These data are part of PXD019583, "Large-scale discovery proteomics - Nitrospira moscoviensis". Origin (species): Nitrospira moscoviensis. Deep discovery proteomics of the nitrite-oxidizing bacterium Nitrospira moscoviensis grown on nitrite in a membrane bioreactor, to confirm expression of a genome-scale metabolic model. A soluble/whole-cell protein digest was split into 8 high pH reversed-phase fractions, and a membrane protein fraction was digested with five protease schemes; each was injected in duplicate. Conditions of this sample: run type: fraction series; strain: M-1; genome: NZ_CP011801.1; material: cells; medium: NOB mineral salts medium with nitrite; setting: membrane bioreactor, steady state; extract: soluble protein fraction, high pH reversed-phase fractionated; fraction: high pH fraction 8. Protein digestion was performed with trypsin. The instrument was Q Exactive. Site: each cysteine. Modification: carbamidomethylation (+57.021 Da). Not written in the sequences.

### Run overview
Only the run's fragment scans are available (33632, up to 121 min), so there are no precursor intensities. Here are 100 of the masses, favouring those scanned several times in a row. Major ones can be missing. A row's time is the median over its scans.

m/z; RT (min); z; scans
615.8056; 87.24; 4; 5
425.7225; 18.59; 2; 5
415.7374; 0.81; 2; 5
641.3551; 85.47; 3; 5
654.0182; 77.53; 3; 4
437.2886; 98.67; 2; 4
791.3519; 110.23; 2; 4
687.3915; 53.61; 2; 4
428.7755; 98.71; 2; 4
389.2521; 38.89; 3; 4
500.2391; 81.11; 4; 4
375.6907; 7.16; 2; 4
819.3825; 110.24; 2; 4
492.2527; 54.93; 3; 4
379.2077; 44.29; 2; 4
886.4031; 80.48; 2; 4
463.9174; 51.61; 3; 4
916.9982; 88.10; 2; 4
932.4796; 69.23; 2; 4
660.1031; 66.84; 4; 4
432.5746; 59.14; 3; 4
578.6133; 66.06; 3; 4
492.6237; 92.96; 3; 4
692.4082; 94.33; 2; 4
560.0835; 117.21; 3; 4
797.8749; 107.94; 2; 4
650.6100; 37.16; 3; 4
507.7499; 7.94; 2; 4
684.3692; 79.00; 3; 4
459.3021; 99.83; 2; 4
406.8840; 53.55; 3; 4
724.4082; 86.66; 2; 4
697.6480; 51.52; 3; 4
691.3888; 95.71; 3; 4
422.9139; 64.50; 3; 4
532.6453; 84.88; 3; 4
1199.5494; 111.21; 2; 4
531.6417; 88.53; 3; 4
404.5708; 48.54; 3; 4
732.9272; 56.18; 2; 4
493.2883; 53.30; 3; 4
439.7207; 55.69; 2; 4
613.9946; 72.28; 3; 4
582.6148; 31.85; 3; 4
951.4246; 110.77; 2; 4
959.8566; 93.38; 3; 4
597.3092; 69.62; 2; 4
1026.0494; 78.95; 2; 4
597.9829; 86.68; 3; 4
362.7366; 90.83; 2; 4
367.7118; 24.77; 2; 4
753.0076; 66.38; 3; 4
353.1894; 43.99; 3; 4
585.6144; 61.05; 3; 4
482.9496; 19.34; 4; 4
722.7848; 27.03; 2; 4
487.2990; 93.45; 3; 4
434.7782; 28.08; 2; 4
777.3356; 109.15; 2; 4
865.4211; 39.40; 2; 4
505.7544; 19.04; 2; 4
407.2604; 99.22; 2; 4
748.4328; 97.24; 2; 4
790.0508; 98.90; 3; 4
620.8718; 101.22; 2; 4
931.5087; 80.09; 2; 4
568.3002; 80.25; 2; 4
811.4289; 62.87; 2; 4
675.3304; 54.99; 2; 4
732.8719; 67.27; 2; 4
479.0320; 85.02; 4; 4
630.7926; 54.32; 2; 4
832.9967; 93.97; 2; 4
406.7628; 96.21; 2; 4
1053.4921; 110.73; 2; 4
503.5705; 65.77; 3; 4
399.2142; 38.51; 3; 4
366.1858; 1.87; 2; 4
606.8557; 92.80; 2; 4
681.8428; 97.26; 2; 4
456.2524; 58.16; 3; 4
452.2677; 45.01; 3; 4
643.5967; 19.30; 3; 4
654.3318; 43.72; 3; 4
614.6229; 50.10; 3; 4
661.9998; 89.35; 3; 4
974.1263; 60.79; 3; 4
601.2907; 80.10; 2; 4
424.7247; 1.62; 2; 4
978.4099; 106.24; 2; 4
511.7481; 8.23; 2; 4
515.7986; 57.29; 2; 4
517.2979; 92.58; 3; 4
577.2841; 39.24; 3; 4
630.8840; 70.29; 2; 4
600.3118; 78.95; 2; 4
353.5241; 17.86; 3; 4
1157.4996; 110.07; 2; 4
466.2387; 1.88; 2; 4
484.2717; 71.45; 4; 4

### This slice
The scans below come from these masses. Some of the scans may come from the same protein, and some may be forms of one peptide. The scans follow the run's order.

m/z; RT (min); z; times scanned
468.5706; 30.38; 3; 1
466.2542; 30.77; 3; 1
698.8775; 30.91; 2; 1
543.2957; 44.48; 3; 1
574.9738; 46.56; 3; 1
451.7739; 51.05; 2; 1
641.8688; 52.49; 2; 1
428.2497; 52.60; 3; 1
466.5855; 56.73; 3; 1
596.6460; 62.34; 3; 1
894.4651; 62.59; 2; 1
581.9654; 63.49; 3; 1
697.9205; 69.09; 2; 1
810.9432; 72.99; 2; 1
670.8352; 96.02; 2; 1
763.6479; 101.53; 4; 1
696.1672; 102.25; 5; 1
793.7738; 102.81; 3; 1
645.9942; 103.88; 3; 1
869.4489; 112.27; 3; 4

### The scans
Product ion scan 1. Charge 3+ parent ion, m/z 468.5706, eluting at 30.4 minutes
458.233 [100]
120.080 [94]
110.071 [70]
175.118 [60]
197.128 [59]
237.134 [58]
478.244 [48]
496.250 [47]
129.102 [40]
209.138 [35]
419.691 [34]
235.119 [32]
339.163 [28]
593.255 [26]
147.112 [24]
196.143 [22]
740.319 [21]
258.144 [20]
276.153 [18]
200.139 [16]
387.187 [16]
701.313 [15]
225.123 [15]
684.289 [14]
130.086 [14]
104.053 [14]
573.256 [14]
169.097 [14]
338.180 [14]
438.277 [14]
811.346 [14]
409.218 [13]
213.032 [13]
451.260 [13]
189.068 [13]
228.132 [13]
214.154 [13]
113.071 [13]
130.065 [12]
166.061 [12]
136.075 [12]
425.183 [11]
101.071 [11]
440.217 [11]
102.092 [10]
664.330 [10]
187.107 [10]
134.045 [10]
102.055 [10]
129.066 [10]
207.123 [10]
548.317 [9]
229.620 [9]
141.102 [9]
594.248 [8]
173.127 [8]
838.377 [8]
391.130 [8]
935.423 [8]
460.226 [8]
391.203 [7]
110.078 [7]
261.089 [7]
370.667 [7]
Rank 1: QLNLPHQDPADR
Match confidence: 99%
Peak labels:
458.233 y4
110.071 immonium H
175.118 y1
419.691 y7++
339.163 b3-NH3
701.313 y6
225.123 b2-NH3
684.289 y6-NH3
573.256 y5
338.180 b3-H2O
451.260 b4-H2O
214.154 a2
101.071 a1
440.217 y4-H2O
548.317 b5-H2O
229.620 y4++
838.377 y7
935.423 y8
Probably mixed in: HVTASPAFGMEEK (3+), giving y1 147.112, b2 237.134, y2 276.153, b4 409.218, b5 496.250, y5 593.255, y6 740.319

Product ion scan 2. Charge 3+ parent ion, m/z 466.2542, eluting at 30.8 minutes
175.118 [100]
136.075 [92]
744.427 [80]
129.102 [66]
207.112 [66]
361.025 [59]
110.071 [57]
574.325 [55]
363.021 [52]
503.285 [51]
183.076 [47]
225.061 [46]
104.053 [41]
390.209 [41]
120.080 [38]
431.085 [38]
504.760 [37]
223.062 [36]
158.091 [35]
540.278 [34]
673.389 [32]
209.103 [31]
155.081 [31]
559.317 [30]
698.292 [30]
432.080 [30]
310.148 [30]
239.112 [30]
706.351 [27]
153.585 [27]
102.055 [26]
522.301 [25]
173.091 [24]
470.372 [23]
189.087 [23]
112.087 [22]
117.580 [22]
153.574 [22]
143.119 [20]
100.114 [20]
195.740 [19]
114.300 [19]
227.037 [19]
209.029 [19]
Rank 1: EATLTHAVALQSR
Match confidence: 99%
Peak labels:
175.118 y1
744.427 y7
110.071 immonium H
574.325 y5
503.285 y4
183.076 b2-H2O
390.209 y3
158.091 y1-NH3
673.389 y6
310.148 int THA
706.351 b7-H2O
102.055 a1
173.091 a2
112.087 immonium R-NH3

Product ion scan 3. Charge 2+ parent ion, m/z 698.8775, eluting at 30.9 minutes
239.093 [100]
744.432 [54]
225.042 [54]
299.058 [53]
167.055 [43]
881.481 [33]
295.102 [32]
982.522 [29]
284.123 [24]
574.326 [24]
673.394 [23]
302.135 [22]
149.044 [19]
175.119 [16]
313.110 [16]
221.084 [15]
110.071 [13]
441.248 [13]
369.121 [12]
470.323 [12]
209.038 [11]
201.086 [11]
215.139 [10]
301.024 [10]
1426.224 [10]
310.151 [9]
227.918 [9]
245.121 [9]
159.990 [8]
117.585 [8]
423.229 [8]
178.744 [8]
Same neutral mass as scan 2, in a different charge state and at about the same time. The peaks in common include scan 2's y1, y5, y6 and y7.
Rank 1: EATLTHAVALQSR
Match confidence: 99%
Peak labels:
744.432 y7
881.481 y8
982.522 y9
284.123 b3-H2O
574.326 y5
673.394 y6
302.135 b3
175.119 y1
110.071 immonium H
441.248 y8++
201.086 b2
310.151 int THA
245.121 y2-NH3
423.229 int LTHA

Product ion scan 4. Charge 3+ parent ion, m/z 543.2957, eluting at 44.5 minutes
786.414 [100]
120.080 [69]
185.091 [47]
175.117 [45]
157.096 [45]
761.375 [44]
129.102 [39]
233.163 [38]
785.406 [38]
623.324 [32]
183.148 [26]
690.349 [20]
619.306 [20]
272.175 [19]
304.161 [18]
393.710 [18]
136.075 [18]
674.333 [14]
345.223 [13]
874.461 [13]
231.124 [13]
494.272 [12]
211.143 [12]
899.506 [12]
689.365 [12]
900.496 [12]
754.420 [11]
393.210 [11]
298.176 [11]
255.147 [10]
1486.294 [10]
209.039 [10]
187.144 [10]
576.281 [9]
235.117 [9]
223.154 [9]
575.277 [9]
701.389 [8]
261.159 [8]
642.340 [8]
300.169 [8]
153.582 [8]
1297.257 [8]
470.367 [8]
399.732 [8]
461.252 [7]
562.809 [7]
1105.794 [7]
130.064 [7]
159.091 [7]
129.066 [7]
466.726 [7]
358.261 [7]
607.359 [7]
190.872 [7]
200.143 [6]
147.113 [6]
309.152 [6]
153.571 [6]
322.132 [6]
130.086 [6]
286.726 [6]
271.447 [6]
Rank 1: FIDKHLIAASVEER
Match confidence: 99%
Peak labels:
120.080 immonium F
175.117 y1
761.375 y7
233.163 a2
623.324 b5-H2O
690.349 y6
619.306 y5
304.161 y2
874.461 y8
494.272 y9++
754.420 b6
261.159 b2
562.809 y10++

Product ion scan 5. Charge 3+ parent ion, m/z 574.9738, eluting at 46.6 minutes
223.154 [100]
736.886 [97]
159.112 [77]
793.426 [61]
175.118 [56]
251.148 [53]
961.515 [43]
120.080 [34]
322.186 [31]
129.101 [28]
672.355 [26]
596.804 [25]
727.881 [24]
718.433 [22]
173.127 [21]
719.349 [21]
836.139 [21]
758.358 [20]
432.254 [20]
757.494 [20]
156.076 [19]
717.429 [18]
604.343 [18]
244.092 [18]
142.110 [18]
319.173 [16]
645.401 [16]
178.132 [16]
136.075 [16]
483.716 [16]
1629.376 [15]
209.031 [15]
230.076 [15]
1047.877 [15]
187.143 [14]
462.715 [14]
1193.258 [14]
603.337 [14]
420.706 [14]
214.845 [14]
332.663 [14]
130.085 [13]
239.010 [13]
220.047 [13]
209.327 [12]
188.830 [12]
Rank 1: HIEAERDDLLVIGSR
Match confidence: 99%
Peak labels:
223.154 a2
736.886 y13++
793.426 y14++
175.118 y1
251.148 b2
672.355 y12++
596.804 b10++
727.881 y13-H2O++
719.349 b6-NH3
432.254 y4
757.494 y7
319.173 y3
483.716 b8++

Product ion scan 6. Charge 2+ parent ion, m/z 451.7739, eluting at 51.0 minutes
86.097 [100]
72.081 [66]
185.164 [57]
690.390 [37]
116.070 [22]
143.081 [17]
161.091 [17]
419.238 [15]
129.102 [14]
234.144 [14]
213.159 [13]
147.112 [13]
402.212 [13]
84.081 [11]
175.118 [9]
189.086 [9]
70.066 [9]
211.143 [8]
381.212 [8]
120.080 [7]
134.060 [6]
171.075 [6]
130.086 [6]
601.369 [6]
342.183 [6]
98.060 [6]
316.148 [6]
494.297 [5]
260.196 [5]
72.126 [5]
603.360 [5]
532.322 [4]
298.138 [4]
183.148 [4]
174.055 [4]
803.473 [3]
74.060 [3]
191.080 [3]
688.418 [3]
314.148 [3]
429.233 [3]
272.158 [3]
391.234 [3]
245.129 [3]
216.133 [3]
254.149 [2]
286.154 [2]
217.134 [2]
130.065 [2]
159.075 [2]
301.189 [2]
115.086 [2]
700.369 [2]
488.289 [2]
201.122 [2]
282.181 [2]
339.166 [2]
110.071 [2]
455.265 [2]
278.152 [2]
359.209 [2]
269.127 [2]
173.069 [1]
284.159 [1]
Rank 1: VLSAIPFR
Match confidence: 99%
Peak labels:
86.097 immonium L/I
72.081 immonium V
185.164 a2
690.390 y6
419.238 y3
213.159 b2
402.212 y3-NH3
175.118 y1
70.066 immonium P
211.143 int IP
120.080 immonium F
603.360 y5
532.322 y4
183.148 int IP-CO
803.473 y7
272.158 int LSA
245.129 int PF
254.149 int LSA-H2O
217.134 int PF-CO
159.075 int SA
201.122 int LS
282.181 b3-H2O

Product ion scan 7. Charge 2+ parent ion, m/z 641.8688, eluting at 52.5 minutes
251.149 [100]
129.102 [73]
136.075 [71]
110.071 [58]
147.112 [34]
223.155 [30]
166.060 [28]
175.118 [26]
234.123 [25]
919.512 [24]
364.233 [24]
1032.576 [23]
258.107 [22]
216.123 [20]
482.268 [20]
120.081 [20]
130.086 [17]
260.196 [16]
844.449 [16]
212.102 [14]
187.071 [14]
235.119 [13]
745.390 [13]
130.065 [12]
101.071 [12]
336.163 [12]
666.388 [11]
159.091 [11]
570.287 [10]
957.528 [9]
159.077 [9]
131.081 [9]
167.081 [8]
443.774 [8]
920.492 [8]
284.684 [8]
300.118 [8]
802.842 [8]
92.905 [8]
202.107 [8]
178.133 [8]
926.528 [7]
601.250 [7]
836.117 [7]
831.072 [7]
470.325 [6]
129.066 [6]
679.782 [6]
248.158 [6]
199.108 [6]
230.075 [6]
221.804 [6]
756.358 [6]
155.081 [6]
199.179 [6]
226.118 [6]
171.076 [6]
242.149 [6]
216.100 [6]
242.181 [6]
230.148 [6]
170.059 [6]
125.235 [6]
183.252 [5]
Rank 1: LHLGSVSESLLK
Match confidence: 90%
Peak labels:
251.149 b2
129.102 y1-H2O
110.071 immonium H
147.112 y1
223.155 a2
919.512 y9
364.233 b3
130.086 y1-NH3
260.196 y2

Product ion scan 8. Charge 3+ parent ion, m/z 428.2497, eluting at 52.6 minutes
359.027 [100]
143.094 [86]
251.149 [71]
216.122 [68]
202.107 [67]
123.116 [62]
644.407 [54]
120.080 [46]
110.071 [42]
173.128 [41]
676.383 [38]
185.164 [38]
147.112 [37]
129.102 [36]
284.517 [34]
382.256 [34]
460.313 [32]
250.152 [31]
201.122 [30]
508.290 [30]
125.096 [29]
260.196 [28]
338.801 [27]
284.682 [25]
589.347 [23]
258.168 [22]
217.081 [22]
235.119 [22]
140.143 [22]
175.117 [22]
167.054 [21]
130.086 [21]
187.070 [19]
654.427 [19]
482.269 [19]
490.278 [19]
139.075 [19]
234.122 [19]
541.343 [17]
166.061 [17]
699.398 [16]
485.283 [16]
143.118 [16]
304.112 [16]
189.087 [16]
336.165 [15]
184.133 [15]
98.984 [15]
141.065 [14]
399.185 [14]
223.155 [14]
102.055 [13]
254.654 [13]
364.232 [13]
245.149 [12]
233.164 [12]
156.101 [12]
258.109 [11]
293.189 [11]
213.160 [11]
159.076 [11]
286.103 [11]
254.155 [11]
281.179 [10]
The same neutral mass as scan 7, in a different charge state and at about the same time. Recurring here: scan 7's b2, b3, y1 and y2.
Rank 1: LHLGSVSESLLK
Match confidence: 99%
Peak labels:
251.149 b2
110.071 immonium H
676.383 y6
147.112 y1
129.102 y1-H2O
460.313 y4
508.290 b5
260.196 y2
589.347 y5
130.086 y1-NH3
490.278 b5-H2O
304.112 int SES
223.155 a2
102.055 immonium E
364.232 b3
286.103 int SES-H2O

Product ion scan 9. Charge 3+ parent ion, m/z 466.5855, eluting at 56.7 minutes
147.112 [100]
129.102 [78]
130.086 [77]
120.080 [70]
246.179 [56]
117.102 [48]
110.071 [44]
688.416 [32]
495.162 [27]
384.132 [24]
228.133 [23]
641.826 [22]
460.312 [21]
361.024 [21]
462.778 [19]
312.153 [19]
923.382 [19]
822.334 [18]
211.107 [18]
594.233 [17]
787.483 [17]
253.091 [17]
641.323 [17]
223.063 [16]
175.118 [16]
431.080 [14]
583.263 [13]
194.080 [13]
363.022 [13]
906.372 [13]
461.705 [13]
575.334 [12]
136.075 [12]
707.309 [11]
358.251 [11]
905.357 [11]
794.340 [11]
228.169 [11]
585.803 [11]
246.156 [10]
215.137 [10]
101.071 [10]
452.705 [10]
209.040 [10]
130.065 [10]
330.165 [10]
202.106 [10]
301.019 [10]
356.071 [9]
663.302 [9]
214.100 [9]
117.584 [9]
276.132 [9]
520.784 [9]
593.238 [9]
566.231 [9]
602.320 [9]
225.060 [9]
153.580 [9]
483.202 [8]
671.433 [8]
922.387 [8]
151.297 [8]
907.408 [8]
Rank 1: VQMDHVIDTIVK
Match confidence: 99%
Peak labels:
147.112 y1
129.102 y1-H2O
130.086 y1-NH3
246.179 y2
110.071 immonium H
688.416 y6
384.132 int MDH
228.133 b2
641.826 y11-NH3++ M+1
460.312 y4
462.778 y8++
312.153 int IDT-H2O
211.107 b2-NH3
594.233 b5-NH3
787.483 y7
641.323 y11-NH3++
575.334 y5
228.169 y2-H2O
585.803 y10++
101.071 immonium Q
330.165 int IDT
593.238 b5-H2O
483.202 int MDHV

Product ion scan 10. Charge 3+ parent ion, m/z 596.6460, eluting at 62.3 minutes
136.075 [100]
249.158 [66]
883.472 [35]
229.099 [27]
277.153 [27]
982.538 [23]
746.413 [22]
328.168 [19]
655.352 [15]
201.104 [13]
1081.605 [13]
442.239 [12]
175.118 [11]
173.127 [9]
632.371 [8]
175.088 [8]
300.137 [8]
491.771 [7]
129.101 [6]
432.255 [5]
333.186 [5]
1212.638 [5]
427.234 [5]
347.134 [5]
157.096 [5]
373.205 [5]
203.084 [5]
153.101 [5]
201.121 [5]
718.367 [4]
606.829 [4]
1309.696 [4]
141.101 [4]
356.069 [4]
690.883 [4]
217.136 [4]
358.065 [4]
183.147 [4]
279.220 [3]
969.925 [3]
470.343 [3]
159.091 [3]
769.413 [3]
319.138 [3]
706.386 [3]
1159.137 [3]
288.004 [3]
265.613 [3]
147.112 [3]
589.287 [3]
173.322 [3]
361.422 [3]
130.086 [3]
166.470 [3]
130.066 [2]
Rank 1: YLMAPMVVHNSIVGTR
Match confidence: 99%
Peak labels:
136.075 immonium Y
249.158 a2
883.472 y8
229.099 int PM
277.153 b2
982.538 y9
746.413 y7
328.168 int PMV
655.352 y12++
201.104 int PM-CO
1081.605 y10
442.239 y8++
175.118 y1
173.127 int SI-CO
632.371 y6
175.088 int MA-CO
300.137 int MAP
491.771 y9++
129.101 int VG-CO
432.255 y4
333.186 y3
1212.638 y11
427.234 int PMVV
157.096 int VG
203.084 int MA
201.121 int SI
606.829 y11++
1309.696 y12

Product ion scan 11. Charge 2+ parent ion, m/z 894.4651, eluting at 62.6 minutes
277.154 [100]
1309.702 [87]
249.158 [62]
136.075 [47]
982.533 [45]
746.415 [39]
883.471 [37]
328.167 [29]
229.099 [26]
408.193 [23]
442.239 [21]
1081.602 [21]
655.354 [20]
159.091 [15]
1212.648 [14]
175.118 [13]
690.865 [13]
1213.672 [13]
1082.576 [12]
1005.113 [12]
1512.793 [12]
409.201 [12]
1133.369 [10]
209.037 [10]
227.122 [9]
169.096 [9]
The same neutral mass as scan 10, in a different charge state and at about the same time. Shared peaks include that scan's y7, y8, y8++, y9, y10, y11, y12 and y12++.
Rank 1: YLMAPMVVHNSIVGTR
Match confidence: 99%
Peak labels:
277.154 b2
1309.702 y12
249.158 a2
136.075 immonium Y
982.533 y9
746.415 y7
883.471 y8
328.167 int PMV
229.099 int PM
408.193 b3
442.239 y8++
1081.602 y10
655.354 y12++
1212.648 y11
175.118 y1
690.865 y13++
169.096 int AP

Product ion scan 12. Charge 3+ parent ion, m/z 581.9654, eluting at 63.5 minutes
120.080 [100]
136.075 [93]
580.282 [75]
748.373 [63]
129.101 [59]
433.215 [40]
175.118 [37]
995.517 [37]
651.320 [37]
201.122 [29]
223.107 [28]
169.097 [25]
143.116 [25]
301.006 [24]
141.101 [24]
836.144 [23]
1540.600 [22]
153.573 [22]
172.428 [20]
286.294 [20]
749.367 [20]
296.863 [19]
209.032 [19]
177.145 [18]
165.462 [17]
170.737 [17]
Rank 1: KLLFNYTDPAFSNGR isolated at M+1
Match confidence: 90%
Peak labels:
120.080 immonium F
136.075 immonium Y
580.282 y5
748.373 y7
433.215 y4
175.118 y1
995.517 b8
651.320 y6
169.097 int PA
141.101 int PA-CO

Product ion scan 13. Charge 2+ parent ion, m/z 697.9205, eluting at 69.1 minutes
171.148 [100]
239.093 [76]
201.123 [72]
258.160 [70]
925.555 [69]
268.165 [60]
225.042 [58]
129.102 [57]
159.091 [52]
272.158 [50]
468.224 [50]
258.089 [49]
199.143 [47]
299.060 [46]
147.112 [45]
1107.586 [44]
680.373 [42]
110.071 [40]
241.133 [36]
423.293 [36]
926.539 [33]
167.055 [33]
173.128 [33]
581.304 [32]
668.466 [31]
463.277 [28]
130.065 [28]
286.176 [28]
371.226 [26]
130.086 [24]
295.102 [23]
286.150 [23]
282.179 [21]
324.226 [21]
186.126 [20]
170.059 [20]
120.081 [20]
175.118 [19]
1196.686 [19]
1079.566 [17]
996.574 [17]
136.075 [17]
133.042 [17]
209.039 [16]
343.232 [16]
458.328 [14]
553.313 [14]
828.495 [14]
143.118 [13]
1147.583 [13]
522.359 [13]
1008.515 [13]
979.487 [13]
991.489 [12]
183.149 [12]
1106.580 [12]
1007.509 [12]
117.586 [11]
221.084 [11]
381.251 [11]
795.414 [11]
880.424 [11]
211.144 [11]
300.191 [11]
Rank 1: VVSLAPCPILVVK
Match confidence: 99%
Peak labels:
171.148 a2
925.555 y8
268.165 b3-H2O
129.102 y1-H2O
272.158 int SLA
468.224 int PCPI
199.143 b2
147.112 y1
680.373 int PCPILV
423.293 int PILV
581.304 int PCPIL
668.466 y6
463.277 y8++
286.176 b3
371.226 int VSLA
130.086 y1-NH3
282.179 int LAP
324.226 int PIL
1196.686 y11
996.574 y9
133.042 immonium C(cam)
458.328 y4
828.495 y7
522.359 int PILVV
381.251 b4-H2O
300.191 int VSL

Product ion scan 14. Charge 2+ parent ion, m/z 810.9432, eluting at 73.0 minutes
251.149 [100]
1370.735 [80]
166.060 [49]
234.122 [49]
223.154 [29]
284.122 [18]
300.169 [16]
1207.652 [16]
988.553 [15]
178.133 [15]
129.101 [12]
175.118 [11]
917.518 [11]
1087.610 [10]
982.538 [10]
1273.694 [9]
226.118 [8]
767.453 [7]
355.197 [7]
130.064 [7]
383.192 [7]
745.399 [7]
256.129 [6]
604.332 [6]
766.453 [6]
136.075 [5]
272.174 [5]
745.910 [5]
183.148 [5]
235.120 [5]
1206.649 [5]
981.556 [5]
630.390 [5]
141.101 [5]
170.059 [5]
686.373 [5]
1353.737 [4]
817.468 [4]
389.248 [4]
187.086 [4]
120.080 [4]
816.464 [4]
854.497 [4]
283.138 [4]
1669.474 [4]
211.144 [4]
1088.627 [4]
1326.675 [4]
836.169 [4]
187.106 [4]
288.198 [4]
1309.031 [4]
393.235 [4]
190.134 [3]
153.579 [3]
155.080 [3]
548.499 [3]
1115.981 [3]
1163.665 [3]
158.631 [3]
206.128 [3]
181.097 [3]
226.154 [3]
Rank 1: LHPGEVATWIQTIR
Match confidence: 99%
Peak labels:
251.149 b2
1370.735 y12
223.154 a2
284.122 int PGE
300.169 int WI
988.553 y8
175.118 y1
917.518 y7
1087.610 y9
1273.694 y11
383.192 int PGEV
745.399 y13-H2O++
272.174 int WI-CO
235.120 int HP
630.390 y5
817.468 y6 M+1
389.248 y3
816.464 y6
288.198 y2
155.080 int PG

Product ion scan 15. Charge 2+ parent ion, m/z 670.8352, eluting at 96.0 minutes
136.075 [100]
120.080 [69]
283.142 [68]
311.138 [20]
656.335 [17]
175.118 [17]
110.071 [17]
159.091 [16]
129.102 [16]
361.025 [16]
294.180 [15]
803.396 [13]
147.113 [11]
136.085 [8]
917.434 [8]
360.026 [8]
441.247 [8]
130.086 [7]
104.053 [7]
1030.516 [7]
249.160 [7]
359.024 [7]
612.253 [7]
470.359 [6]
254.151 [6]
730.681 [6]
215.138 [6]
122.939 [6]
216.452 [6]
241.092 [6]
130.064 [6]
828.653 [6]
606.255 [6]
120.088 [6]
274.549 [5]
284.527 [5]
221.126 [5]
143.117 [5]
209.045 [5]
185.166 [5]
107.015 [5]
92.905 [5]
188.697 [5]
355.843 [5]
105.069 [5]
Rank 1: YFLNFGGTFFK
Match confidence: 99%
Peak labels:
136.075 immonium Y
120.080 immonium F
283.142 a2
311.138 b2
656.335 y6
129.102 y1-H2O
294.180 y2
803.396 y7
147.113 y1
917.434 y8
441.247 y3
130.086 y1-NH3
1030.516 y9

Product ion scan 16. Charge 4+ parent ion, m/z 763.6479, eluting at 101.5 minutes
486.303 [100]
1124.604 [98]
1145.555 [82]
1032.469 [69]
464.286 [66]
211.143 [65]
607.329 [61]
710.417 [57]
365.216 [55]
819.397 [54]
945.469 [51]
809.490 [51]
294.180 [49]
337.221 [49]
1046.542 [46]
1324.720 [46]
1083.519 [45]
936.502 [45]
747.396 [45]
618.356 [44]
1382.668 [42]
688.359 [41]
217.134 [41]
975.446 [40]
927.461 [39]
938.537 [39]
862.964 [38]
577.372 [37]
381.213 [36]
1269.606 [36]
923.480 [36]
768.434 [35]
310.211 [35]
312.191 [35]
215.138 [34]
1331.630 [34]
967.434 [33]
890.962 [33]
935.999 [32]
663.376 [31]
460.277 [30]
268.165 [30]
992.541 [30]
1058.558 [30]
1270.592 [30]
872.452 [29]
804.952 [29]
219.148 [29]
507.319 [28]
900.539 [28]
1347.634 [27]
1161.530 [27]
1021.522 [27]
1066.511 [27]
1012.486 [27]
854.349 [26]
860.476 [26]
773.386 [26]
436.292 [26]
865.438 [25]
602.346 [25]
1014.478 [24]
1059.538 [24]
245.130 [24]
Rank 1: AVFAEDRNELWVSPITVWEVHLLAEK
Match confidence: 90%
Peak labels:
1124.604 y9
1145.555 b10
1032.469 b9
710.417 y6
809.490 y7
294.180 int PIT-H2O
1324.720 y11
938.537 y8
312.191 int PIT
1331.630 b11
460.277 y4

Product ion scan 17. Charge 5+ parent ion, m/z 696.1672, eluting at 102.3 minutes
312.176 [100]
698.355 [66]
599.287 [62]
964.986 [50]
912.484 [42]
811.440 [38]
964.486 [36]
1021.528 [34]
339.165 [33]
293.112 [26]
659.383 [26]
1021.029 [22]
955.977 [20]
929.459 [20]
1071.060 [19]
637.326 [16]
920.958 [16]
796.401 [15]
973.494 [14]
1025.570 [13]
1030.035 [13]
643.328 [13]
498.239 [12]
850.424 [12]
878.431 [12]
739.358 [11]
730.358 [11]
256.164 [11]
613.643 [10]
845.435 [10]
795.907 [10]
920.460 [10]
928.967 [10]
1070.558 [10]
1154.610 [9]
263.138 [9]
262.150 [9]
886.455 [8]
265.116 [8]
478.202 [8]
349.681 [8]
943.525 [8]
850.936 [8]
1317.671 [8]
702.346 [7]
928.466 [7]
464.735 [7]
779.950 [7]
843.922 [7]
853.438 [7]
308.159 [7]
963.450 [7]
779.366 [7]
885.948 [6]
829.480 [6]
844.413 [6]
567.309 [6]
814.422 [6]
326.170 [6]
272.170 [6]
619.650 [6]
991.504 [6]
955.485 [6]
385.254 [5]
Rank 1: QLNLPHQDPADRFLAASAIVYELTLVTADHR isolated at M+2
Match confidence: 90%
Peak labels:
312.176 y2
698.355 y6
599.287 y5
964.986 b18-NH3++
912.484 y8
811.440 y7
964.486 b18-H2O++
1021.528 b19-NH3++
339.165 b3-NH3
293.112 int YE
1021.029 b19-H2O++
1071.060 b20-NH3++
973.494 b18++
1025.570 y9
1030.035 b19++
498.239 y4
850.424 b15-NH3++
256.164 int LAA
928.967 b17-H2O++
1070.558 b20-H2O++
1154.610 y10
263.138 int VY
886.455 b16-NH3++ M+1
265.116 int YE-CO
478.202 int PHQD
349.681 y6++
1317.671 y11
928.466 b8-H2O
464.735 b8-H2O++
885.948 b16-NH3++
814.422 b7-NH3

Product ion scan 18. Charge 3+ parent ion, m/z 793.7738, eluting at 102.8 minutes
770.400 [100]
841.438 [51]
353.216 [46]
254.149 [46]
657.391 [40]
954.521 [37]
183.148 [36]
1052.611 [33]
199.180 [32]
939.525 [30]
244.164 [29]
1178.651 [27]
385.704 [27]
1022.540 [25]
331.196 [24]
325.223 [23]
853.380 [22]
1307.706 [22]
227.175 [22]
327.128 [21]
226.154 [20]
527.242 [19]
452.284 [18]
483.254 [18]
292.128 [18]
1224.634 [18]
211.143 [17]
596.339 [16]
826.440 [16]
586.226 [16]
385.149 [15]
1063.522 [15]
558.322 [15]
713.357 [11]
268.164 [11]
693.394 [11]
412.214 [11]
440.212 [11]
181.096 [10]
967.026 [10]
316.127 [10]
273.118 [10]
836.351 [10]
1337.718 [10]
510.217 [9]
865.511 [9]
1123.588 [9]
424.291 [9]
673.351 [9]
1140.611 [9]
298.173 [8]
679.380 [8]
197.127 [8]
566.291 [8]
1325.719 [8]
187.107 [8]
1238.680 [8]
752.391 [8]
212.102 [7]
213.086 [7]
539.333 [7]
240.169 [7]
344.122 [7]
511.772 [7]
Rank 1: LLLDTHVFLWSVLAPDNLSPK isolated at M+1
Match confidence: 99%
Peak labels:
770.400 y7
841.438 y8
954.521 y9
1052.611 b9
199.180 a2
939.525 b8
244.164 y2
385.704 y7++
331.196 y3
1307.706 b11-H2O
227.175 b2
327.128 int PDN
226.154 y2-H2O
527.242 int PDNLS
558.322 y5
693.394 b6
412.214 y8-H2O++
440.212 int PDNL
1123.588 y11-NH3
673.351 y6
1140.611 y11
298.173 int LSP
1325.719 b11
187.107 int SV
1238.680 b10
752.391 y7-H2O
213.086 int PD

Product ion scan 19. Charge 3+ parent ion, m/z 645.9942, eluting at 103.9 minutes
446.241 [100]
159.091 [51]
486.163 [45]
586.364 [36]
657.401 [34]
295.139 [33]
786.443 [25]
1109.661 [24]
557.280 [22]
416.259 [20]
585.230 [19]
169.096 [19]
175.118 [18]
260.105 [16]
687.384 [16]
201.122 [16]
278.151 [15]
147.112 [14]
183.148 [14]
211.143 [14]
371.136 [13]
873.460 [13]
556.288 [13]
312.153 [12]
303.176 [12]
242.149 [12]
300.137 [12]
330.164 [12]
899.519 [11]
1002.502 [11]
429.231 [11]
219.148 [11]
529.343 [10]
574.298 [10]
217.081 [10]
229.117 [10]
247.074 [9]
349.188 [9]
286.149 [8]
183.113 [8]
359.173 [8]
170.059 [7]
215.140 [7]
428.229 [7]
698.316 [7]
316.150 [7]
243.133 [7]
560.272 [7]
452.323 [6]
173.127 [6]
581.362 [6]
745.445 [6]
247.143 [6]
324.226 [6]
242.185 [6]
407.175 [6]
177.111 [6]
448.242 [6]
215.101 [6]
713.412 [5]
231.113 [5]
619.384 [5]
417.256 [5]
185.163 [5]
Rank 1: LSEVMQFVEWLQPAMK
Match confidence: 99%
Peak labels:
446.241 y4
159.091 immonium W
687.384 y6
201.122 b2
278.151 y2
147.112 y1
873.460 y7
312.153 b3-H2O
300.137 int PAM
330.164 b3
1002.502 y8
429.231 b4
574.298 y5
349.188 y3
183.113 b2-H2O
359.173 int VMQ
428.229 y4-H2O
316.150 int SEV
560.272 b5
173.127 a2
407.175 int MQF

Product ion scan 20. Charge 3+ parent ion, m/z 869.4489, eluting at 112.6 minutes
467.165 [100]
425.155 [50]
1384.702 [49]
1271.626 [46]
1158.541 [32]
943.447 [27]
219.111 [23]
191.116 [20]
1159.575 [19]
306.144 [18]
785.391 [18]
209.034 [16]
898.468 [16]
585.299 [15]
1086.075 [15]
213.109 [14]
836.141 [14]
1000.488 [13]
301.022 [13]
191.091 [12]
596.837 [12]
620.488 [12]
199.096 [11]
Rank 1: no confident match

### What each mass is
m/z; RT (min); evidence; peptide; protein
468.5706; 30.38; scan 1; QLNLPHQDPADR; PIN domain-containing protein (A0A0K2GIK8)
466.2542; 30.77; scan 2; EATLTHAVALQSR; PIN domain-containing protein (A0A0K2GIK8)
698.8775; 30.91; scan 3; EATLTHAVALQSR; PIN domain-containing protein (A0A0K2GIK8)
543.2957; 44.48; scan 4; FIDKHLIAASVEER; Putative Surface antigen D15 (A0A0K2G862)
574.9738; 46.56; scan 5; HIEAERDDLLVIGSR; Putative Universal stress protein (A0A0K2GH07)
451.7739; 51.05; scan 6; VLSAIPFR; PIN domain-containing protein (A0A0K2GIK8)
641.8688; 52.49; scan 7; LHLGSVSESLLK; Putative Universal stress protein (A0A0K2GH07)
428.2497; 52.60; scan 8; LHLGSVSESLLK; Putative Universal stress protein (A0A0K2GH07)
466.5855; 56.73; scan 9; VQMDHVIDTIVK; Putative Universal stress protein (A0A0K2GH07)
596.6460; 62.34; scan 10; YLMAPMVVHNSIVGTR; Putative Surface antigen D15 (A0A0K2G862)
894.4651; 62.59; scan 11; YLMAPMVVHNSIVGTR; Putative Surface antigen D15 (A0A0K2G862)
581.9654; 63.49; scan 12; KLLFNYTDPAFSNGR isolated at M+1; Putative Surface antigen D15 (A0A0K2G862)
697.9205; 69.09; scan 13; VVSLAPCPILVVK; Putative Universal stress protein (A0A0K2GH07)
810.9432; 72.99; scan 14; LHPGEVATWIQTIR; SWIM-type domain-containing protein (A0A0K2G7W1)
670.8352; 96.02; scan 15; YFLNFGGTFFK; Putative Surface antigen D15 (A0A0K2G862)
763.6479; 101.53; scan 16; AVFAEDRNELWVSPITVWEVHLLAEK; PIN domain-containing protein (A0A0K2GIK8)
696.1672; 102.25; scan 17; QLNLPHQDPADRFLAASAIVYELTLVTADHR isolated at M+2; PIN domain-containing protein (A0A0K2GIK8)
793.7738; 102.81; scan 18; LLLDTHVFLWSVLAPDNLSPK isolated at M+1; PIN domain-containing protein (A0A0K2GIK8)
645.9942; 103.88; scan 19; LSEVMQFVEWLQPAMK; SWIM-type domain-containing protein (A0A0K2G7W1)
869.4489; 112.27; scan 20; unknown; -

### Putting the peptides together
- Scans 1, 2, 3, 6, 16, 17 and 18: 6 peptides of PIN domain-containing protein (NITMOv2_4423, A0A0K2GIK8). These scans cover residues 3-23, 26-51 and 67-118 of its 131 residues.
- Scans 4, 10, 11, 12 and 15: 4 peptides of Putative Surface antigen D15 (NITMOv2_0725, A0A0K2G862). These scans cover residues 65-80, 108-133 and 310-323 of its 400 residues.
- Scans 5, 7, 8, 9 and 13: 4 peptides of Putative Universal stress protein (NITMOv2_3861, A0A0K2GH07). These scans cover residues 137-149, 242-268 and 276-287 of its 299 residues.
- Scans 14 and 19: 2 peptides of SWIM-type domain-containing protein (NITMOv2_0263, A0A0K2G7W1). These scans cover residues 143-158 and 172-185 of its 302 residues.